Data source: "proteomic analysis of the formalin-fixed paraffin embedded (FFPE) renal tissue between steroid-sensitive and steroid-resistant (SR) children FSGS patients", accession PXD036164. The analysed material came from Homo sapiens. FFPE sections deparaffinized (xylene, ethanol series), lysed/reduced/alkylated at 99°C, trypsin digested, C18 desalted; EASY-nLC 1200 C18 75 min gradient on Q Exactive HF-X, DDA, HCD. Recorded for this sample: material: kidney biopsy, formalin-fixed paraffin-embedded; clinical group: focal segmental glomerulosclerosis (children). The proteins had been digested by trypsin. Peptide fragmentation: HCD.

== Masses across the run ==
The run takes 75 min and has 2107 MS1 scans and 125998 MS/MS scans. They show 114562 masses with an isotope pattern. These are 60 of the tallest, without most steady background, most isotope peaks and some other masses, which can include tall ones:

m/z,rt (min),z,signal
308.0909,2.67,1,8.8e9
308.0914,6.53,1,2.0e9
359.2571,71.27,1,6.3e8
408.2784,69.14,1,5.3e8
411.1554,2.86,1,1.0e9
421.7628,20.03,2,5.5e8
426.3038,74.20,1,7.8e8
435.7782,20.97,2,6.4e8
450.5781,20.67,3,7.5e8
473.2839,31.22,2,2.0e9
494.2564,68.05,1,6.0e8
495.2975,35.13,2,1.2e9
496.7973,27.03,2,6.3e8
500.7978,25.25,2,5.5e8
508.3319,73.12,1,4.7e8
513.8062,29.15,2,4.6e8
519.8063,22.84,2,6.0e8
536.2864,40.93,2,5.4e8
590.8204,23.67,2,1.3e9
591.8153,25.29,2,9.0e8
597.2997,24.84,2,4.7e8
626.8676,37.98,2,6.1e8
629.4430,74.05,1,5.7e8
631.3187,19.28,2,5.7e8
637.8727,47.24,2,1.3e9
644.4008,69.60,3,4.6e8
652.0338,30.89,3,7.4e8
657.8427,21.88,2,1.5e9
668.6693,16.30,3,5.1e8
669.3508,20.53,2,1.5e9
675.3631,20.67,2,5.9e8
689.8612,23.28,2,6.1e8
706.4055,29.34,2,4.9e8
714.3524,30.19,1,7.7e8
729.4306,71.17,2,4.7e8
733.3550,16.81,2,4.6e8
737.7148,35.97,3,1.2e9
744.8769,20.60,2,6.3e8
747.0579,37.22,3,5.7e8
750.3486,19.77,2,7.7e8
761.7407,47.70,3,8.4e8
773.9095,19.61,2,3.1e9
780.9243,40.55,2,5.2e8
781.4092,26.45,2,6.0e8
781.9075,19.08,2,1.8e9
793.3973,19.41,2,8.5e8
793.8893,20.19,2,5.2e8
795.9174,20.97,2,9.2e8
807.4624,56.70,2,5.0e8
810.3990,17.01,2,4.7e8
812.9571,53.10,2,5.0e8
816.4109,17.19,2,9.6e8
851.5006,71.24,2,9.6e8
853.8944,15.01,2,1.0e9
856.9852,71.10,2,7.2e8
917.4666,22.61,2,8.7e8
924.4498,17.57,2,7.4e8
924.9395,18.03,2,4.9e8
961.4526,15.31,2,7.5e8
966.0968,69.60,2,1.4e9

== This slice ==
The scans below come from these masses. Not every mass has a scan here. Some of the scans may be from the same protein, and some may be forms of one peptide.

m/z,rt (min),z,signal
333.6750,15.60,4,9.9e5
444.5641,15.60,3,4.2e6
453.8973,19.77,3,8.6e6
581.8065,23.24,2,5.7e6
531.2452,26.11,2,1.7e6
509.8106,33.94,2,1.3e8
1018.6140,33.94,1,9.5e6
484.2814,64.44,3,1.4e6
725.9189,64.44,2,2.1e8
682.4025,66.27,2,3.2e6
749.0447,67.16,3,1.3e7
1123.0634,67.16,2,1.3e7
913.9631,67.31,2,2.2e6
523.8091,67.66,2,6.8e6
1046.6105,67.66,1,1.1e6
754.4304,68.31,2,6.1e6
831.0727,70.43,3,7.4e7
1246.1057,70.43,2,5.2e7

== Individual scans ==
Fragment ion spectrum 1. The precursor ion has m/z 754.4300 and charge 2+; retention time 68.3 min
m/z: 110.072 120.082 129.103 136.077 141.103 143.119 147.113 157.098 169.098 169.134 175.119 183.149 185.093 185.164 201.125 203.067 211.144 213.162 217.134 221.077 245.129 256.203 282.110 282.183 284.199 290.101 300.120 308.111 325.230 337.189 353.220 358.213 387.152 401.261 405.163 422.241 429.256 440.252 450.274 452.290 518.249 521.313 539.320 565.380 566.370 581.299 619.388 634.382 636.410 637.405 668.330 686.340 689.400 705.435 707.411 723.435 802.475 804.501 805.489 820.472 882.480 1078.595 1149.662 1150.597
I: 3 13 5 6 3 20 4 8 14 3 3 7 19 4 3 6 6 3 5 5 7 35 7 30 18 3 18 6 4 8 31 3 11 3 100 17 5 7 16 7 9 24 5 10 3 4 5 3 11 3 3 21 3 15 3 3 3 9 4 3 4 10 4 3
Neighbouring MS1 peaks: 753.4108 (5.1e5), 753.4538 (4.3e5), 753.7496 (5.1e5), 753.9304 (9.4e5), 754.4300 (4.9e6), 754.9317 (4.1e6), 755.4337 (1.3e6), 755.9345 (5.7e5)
Best match: [Carbamidomethyl]-LLPALASVPALPSDS - leaning, 70% or none of these - doubtful, 30%
Ion assignments: 141.103: int(PA-CO), 143.119: a1, 157.098: int(PS-CO), 169.098: int(PA), 183.149: int(LP-CO), 185.093: int(PS), 203.067: y2-H2O, 211.144: int(LP), 221.077: y2, 256.203: a2, 282.110: int(PSD-H2O), 282.183: int(LPA), 284.199: b2, 290.101: y3-H2O, 300.120: int(PSD), 308.111: y3, 353.220: int(PALA), 387.152: y4-H2O, 405.163: y4, 440.252: int(PALAS), 452.290: b4, 518.249: y5, 539.320: int(PALASV), 565.380: b5, 581.299: int(PALPSD), 636.410: b6, 668.330: y7-H2O, 686.340: y7, 705.435: b7-H2O, 804.501: b8-H2O

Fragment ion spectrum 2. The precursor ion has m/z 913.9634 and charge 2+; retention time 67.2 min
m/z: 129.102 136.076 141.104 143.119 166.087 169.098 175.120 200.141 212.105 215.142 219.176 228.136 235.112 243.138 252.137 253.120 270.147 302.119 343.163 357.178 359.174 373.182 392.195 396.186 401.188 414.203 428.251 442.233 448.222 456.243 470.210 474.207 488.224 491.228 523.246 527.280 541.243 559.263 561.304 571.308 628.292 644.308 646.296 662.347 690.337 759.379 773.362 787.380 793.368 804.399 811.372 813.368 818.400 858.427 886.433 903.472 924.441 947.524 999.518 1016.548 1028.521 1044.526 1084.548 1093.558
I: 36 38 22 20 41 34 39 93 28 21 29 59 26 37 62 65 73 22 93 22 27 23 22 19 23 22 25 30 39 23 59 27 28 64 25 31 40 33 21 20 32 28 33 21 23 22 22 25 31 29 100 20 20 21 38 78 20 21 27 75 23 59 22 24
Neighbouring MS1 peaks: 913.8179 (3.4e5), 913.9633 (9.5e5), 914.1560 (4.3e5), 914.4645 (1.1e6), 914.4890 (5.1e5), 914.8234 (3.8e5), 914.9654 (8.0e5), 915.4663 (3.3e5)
Best match: LEGGVAYNVIPATMSASF - confident, 99%
Ion assignments: 136.076: imm. Y, 166.087: y1, 215.142: a2, 228.136: int(GVA), 235.112: y2-H2O, 243.138: b2, 252.137: int(PAT-H2O), 253.120: y2, 270.147: int(PAT), 343.163: int(EGGV), 357.178: b4, 401.188: int(PATM), 428.251: a5, 448.222: int(VAYN), 456.243: b5, 527.280: b6, 690.337: b7, 787.380: b8-NH3, 793.368: y8-H2O, 804.399: b8, 811.372: y8, 886.433: b9-NH3, 903.472: b9, 924.441: y9, 999.518: b10-NH3, 1016.548: b10

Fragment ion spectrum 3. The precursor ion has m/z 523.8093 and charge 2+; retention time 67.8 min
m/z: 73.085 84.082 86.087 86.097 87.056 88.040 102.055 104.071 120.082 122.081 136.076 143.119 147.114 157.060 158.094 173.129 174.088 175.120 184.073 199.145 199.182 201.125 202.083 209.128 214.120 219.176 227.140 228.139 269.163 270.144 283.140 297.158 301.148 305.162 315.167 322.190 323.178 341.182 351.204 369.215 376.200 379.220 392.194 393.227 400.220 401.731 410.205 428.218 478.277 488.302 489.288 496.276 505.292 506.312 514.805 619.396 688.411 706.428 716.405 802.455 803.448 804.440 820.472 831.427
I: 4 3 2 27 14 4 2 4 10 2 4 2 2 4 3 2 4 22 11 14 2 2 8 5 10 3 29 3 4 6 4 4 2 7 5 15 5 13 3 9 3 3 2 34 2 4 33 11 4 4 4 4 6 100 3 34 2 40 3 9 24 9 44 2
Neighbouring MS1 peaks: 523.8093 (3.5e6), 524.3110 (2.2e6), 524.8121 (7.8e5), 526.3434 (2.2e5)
Best match: [Formyl]-VVNSILAFR - fairly confident, 90%
Ion assignments: 86.097: imm. L/I, 87.056: imm. N, 120.082: imm. F, 158.094: y1-NH3, 173.129: int(SI-CO), 174.088: int(NS-CO), 175.120: y1, 184.073: int(NS-H2O), 199.145: a2, 201.125: int(SI), 202.083: int(NS), 209.128: b2-H2O, 214.120: int(VN), 227.140: b2, 297.158: int(NSI-H2O), 305.162: y2-NH3, 315.167: int(NSI), 322.190: y2, 341.182: b3, 376.200: y3-NH3, 393.227: y3, 400.220: a4, 401.731: y7-H2O++, 410.205: b4-H2O, 428.218: b4, 488.302: y4-H2O, 489.288: y4-NH3, 506.312: y4, 514.805: prec-H2O++, 619.396: y5, 706.428: y6, 802.455: y7-H2O, 803.448: y7-NH3, 820.472: y7

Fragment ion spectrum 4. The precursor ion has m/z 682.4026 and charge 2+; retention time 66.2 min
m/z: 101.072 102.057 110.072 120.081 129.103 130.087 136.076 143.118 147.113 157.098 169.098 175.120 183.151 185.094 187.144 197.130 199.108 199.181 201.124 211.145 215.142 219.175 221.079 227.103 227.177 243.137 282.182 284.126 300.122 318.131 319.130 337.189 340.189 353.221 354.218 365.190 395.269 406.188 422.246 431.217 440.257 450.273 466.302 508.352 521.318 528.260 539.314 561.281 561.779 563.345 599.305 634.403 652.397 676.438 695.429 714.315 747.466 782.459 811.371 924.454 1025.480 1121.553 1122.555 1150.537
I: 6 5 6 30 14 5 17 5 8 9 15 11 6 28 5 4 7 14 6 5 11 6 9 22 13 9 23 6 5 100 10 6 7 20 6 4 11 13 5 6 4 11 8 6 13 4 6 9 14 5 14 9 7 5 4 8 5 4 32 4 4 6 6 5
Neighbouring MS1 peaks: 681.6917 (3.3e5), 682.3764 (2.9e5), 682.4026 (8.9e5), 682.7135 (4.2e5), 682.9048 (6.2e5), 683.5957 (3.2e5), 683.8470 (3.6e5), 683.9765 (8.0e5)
Best match: LLPALASVPALPSD - confident, 99%
Ion assignments: 199.181: a2, 221.079: y2, 227.177: b2, 282.182: int(LPA), 300.122: y3-H2O, 318.131: y3, 353.221: int(PALA), 395.269: b4, 431.217: y4, 440.257: int(PALAS), 508.352: b5, 599.305: y6

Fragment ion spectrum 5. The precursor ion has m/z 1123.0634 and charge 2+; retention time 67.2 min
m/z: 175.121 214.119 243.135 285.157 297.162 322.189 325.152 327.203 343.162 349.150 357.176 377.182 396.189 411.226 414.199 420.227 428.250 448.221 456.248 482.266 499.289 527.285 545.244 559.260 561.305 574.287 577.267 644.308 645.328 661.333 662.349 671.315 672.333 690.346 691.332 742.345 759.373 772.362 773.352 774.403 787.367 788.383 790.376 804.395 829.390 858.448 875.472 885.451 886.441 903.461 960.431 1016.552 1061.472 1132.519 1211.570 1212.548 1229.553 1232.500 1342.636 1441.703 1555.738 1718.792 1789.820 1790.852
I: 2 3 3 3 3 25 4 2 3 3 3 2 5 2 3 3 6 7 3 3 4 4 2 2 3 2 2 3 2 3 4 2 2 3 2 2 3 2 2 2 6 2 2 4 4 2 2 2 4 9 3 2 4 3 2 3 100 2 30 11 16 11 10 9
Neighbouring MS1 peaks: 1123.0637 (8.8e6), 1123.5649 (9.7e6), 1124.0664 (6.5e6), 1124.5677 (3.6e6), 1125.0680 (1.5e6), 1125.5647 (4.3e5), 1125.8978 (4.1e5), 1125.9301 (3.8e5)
Compared with scan 2, this peptide measures about 418.20 Da heavier. Recurring here: that scan's b2, b4, b5, b6, b7, b8, b9 and b10. Shifted by that mass: scan 2's y2 to 671.315 (y5 here), y8 to 1229.553 (y11 here), y9 to 1342.636 (y12 here).
Best match: LEGGVAYNVIPATMSASFDFR - confident, 99%
Ion assignments: 175.121: y1, 214.119: int(NV), 243.135: b2, 285.157: int(GGVA), 322.189: y2, 327.203: int(NVI), 343.162: int(EGGV), 349.150: int(AYN), 357.176: b4, 377.182: int(YNV), 428.250: a5, 448.221: int(VAYN), 456.248: b5, 499.289: a6, 527.285: b6, 559.260: int(PATMSA), 662.349: a7, 671.315: y5, 672.333: b7-H2O, 690.346: b7, 742.345: y6, 787.367: b8-NH3, 804.395: b8, 829.390: y7, 885.451: b9-H2O, 886.441: b9-NH3, 903.461: b9, 960.431: y8, 1016.552: b10, 1061.472: y9, 1132.519: y10, 1211.570: y11-H2O, 1212.548: y11-NH3, 1229.553: y11, 1342.636: y12, 1441.703: y13, 1555.738: y14, 1718.792: y15, 1790.852: b18-H2O

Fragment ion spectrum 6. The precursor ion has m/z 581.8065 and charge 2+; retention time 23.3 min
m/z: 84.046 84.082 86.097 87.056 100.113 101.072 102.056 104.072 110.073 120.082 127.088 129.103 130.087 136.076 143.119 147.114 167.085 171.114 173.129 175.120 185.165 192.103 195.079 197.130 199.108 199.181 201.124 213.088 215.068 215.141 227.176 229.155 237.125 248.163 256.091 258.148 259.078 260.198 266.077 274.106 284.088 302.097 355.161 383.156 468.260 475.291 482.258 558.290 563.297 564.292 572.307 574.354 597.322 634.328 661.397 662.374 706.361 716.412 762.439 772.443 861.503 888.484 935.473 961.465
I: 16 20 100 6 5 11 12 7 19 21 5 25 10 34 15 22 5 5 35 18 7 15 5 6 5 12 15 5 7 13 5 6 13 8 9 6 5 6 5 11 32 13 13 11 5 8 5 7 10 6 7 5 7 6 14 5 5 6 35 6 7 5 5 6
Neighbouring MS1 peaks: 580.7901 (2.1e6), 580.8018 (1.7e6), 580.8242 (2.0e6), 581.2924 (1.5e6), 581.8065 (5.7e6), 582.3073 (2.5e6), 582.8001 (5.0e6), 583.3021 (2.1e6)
Best match: [Formyl]-EGSVTSVNLTK - fairly confident, 85% or none of these - doubtful, 15%
Ion assignments: 84.046: imm. E-H2O, 84.082: imm. K-NH3, 86.097: imm. L/I, 87.056: imm. N, 102.056: imm. E, 129.103: y1-H2O, 130.087: y1-NH3, 147.114: y1, 215.068: b2, 248.163: y2, 274.106: a3, 284.088: b3-H2O, 302.097: b3, 383.156: b4-H2O, 475.291: y4, 574.354: y5, 661.397: y6, 762.439: y7, 861.503: y8

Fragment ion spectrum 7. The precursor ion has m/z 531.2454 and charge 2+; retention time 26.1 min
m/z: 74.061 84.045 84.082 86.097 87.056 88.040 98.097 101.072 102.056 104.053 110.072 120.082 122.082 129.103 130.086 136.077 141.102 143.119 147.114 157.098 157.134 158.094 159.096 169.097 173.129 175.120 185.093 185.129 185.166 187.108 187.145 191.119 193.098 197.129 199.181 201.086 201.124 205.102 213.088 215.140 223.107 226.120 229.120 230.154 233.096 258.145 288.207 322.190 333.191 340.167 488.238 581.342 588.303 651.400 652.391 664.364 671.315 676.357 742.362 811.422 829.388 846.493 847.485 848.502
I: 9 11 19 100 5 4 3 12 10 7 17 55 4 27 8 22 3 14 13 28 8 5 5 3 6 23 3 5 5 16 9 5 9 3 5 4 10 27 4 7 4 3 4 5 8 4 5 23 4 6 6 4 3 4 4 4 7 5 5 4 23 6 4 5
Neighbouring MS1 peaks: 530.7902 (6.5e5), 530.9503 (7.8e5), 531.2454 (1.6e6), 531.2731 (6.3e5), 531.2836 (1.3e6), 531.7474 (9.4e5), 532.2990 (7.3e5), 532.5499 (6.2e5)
Relative to scan 5, the neutral mass is about 1183.64 Da lighter. The peaks in common include scan 5's y1, y2, y5, y6 and y7.
Best match: TMSASFDFR - confident, 99%
Ion assignments: 74.061: a1, 88.040: imm. D, 104.053: imm. M, 120.082: imm. F, 158.094: y1-NH3, 175.120: y1, 205.102: a2, 233.096: b2, 322.190: y2, 671.315: y5, 742.362: y6, 829.388: y7

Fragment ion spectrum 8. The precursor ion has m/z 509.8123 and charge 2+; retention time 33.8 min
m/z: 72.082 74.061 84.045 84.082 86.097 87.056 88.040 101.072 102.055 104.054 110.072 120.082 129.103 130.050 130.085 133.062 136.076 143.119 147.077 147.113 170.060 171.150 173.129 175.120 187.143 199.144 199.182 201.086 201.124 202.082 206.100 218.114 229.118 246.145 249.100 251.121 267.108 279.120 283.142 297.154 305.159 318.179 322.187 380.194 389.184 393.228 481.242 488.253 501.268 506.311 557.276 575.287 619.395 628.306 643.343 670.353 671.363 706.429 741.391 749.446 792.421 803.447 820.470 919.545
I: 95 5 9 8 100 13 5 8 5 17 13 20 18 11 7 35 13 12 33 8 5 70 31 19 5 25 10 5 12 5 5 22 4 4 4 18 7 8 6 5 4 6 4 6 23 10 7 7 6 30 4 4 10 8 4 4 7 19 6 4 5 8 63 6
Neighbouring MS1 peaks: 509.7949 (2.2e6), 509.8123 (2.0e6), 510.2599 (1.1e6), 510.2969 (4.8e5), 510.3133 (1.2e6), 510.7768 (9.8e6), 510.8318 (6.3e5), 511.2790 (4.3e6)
Against scan 3, the neutral mass is about 27.99 Da lighter. Shared peaks include that scan's y1, y2, y3, y4, y5, y6 and y7. Shifted by that mass: scan 3's b2 to 199.144.
Best match: VVNSILAFR - confident, 99%
Ion assignments: 72.082: imm. V, 86.097: imm. L/I, 87.056: imm. N, 120.082: imm. F, 171.150: a2, 173.129: int(SI-CO), 175.120: y1, 199.144: b2, 201.124: int(SI), 202.082: int(NS), 305.159: y2-NH3, 322.187: y2, 393.228: y3, 506.311: y4, 619.395: y5, 706.429: y6, 803.447: y7-NH3, 820.470: y7, 919.545: y8

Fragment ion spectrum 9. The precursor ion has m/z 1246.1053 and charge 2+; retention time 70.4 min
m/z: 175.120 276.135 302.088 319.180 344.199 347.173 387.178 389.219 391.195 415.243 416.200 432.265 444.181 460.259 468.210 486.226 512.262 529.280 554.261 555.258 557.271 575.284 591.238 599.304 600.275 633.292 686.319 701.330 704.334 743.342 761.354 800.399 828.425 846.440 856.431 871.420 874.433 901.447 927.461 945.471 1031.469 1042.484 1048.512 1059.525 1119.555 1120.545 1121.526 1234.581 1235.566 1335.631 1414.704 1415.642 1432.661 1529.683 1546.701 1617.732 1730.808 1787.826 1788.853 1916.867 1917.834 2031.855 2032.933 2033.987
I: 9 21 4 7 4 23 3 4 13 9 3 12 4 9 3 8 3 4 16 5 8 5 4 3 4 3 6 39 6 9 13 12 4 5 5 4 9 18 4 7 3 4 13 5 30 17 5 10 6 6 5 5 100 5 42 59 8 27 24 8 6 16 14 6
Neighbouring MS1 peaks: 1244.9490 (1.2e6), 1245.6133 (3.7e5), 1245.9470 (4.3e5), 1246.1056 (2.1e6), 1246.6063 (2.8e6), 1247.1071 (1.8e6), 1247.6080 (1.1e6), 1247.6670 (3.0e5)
Best match: AGFALDEGIANPTDAFTVFYSER - confident, 99%
Ion assignments: 175.120: y1, 276.135: b3, 319.180: a4, 347.173: b4, 389.219: int(GFAL), 391.195: y3, 432.265: a5, 460.259: b5, 554.261: y4, 557.271: b6-H2O, 575.284: b6, 633.292: int(PTDAFT), 686.319: b7-H2O, 701.330: y5, 704.334: b7, 743.342: b8-H2O, 761.354: b8, 800.399: y6, 846.440: a9, 856.431: b9-H2O, 874.433: b9, 901.447: y7, 927.461: b10-H2O, 945.471: b10, 1031.469: y8-NH3, 1042.484: b11-NH3, 1048.512: y8, 1059.525: b11, 1119.555: y9, 1234.581: y10, 1335.631: y11, 1415.642: y12-NH3, 1432.661: y12, 1529.683: y13-NH3, 1546.701: y13, 1617.732: y14

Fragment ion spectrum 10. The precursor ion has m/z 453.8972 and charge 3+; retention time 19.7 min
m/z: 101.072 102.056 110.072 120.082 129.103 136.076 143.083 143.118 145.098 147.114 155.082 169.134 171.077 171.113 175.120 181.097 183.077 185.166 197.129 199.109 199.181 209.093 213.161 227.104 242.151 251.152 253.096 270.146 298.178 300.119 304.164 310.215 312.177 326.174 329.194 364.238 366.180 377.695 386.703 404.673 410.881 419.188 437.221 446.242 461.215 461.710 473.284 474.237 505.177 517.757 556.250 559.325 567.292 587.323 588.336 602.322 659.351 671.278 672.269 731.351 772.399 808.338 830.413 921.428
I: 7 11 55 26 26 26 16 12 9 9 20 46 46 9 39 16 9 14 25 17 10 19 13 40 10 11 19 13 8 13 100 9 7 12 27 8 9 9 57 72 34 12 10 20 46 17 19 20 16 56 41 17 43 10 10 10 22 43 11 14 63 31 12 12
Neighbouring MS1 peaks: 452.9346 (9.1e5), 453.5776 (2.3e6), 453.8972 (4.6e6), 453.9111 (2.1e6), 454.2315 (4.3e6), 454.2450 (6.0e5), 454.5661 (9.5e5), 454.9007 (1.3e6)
Best match: [Formyl]-TPVLLHDHDER - leaning, 65% or T[Formyl]PVLLHDHDER - doubtful, 5% or none of these - doubtful, 30%
These differ only in where the modification sits.
Ion assignments (first sequence): 102.056: a1, 110.072: imm. H, 169.134: int(PV-CO), 175.120: y1, 185.166: int(VL-CO), 197.129: int(PV), 199.109: a2, 209.093: b2-H2O, 213.161: int(VL), 227.104: b2, 251.152: int(LH), 253.096: int(HD), 298.178: a3, 304.164: y2, 310.215: int(PVL), 326.174: b3, 364.238: int(LLH), 366.180: int(LHD), 404.673: y6++, 410.881: y10+++, 419.188: y3, 461.215: y7++, 517.757: y8++, 556.250: y4, 567.292: y9++, 671.278: y5, 808.338: y6, 921.428: y7

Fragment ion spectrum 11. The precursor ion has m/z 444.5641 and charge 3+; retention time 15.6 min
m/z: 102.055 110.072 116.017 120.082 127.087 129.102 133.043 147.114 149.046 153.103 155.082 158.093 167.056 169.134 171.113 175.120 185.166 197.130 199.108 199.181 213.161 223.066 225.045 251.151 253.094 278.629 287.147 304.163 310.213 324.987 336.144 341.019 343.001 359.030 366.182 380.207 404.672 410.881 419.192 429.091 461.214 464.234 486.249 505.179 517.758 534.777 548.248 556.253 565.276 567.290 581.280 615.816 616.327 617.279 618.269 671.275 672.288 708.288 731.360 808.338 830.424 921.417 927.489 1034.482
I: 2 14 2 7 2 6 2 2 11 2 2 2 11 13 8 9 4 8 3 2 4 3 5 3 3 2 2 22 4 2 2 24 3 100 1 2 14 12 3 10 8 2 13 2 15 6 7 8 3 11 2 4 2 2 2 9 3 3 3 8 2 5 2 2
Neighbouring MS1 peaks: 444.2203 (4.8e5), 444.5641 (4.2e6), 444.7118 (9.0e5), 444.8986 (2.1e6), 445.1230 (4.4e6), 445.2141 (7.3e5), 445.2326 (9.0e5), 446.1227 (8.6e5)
Best match: TPVLLHDHDER - confident, 99%
Ion assignments: 102.055: imm. E, 110.072: imm. H, 158.093: y1-NH3, 171.113: a2, 175.120: y1, 199.108: b2, 278.629: y4++, 304.163: y2, 310.213: int(PVL), 336.144: y5++, 404.672: y6++, 410.881: y10+++, 419.192: y3, 461.214: y7++, 505.179: int(HDHD), 517.758: y8++, 556.253: y4, 567.290: y9++, 615.816: y10++, 671.275: y5, 808.338: y6, 921.417: y7

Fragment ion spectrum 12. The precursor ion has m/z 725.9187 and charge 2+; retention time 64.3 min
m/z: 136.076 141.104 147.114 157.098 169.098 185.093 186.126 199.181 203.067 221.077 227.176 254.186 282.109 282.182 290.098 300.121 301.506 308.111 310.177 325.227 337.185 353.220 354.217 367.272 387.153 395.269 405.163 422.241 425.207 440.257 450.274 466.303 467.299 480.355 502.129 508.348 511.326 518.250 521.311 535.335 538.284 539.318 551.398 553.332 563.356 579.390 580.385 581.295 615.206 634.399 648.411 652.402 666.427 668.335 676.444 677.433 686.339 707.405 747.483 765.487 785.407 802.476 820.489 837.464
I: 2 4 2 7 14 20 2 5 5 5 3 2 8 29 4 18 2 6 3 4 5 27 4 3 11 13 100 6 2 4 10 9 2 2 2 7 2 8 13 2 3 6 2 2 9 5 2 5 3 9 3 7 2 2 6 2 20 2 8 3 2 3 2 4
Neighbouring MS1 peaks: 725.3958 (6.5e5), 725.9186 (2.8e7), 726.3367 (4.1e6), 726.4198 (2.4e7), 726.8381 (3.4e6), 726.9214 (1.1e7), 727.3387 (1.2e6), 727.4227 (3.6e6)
Relative to scan 4, the neutral mass is about 87.03 Da heavier. Recurring here: scan 4's b2, b4 and b5. Shifted by that mass: that scan's y2 to 308.111 (y3 here), y3 to 405.163 (y4 here), y4 to 518.250 (y5 here), y6 to 686.339 (y7 here).
Best match: LLPALASVPALPSDS - confident, 99%
Ion assignments: 141.104: int(PA-CO), 157.098: int(PS-CO), 169.098: int(PA), 185.093: int(PS), 199.181: a2, 203.067: y2-H2O, 221.077: y2, 227.176: b2, 282.109: int(PSD-H2O), 282.182: int(LPA), 290.098: y3-H2O, 300.121: int(PSD), 308.111: y3, 353.220: int(PALA), 367.272: a4, 387.153: y4-H2O, 395.269: b4, 405.163: y4, 480.355: a5, 508.348: b5, 518.250: y5, 539.318: int(PALASV), 551.398: a6, 579.390: b6, 581.295: int(PALPSD), 648.411: b7-H2O, 666.427: b7, 668.335: y7-H2O, 686.339: y7, 747.483: b8-H2O, 765.487: b8, 785.407: y8

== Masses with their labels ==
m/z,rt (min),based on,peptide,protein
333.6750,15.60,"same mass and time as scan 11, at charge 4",TPVLLHDHDER,ACY1
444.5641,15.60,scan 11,TPVLLHDHDER,ACY1
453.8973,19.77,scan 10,[Formyl]-TPVLLHDHDER (uncertain),"ACY1, if the peptide is right"
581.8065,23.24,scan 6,[Formyl]-EGSVTSVNLTK,ACY1
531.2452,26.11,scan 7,TMSASFDFR,ACY1
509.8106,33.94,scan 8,VVNSILAFR,ACY1
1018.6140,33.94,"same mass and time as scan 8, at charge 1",VVNSILAFR,ACY1
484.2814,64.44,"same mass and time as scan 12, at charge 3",LLPALASVPALPSDS,ACY1
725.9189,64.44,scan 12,LLPALASVPALPSDS,ACY1
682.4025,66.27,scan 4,LLPALASVPALPSD,ACY1
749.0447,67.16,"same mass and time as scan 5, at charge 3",LEGGVAYNVIPATMSASFDFR,ACY1
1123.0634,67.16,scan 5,LEGGVAYNVIPATMSASFDFR,ACY1
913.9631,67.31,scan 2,LEGGVAYNVIPATMSASF,ACY1
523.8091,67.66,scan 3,[Formyl]-VVNSILAFR,ACY1
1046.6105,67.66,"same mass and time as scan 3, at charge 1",[Formyl]-VVNSILAFR,ACY1
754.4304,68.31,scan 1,[Carbamidomethyl]-LLPALASVPALPSDS (uncertain),"ACY1, if the peptide is right"
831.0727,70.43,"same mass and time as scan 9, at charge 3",AGFALDEGIANPTDAFTVFYSER,ACY1
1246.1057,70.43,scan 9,AGFALDEGIANPTDAFTVFYSER,ACY1

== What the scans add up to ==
- Scans 2, 3, 4, 5, 6, 7, 8, 9, 11 and 12: 9 peptides of Aminoacylase-1 (ACY1, Q03154). These scans cover residues 169-191, 222-230, 245-276, 368-378 and 394-408 of its 408 residues. Scans 1 and 10 may belong here too.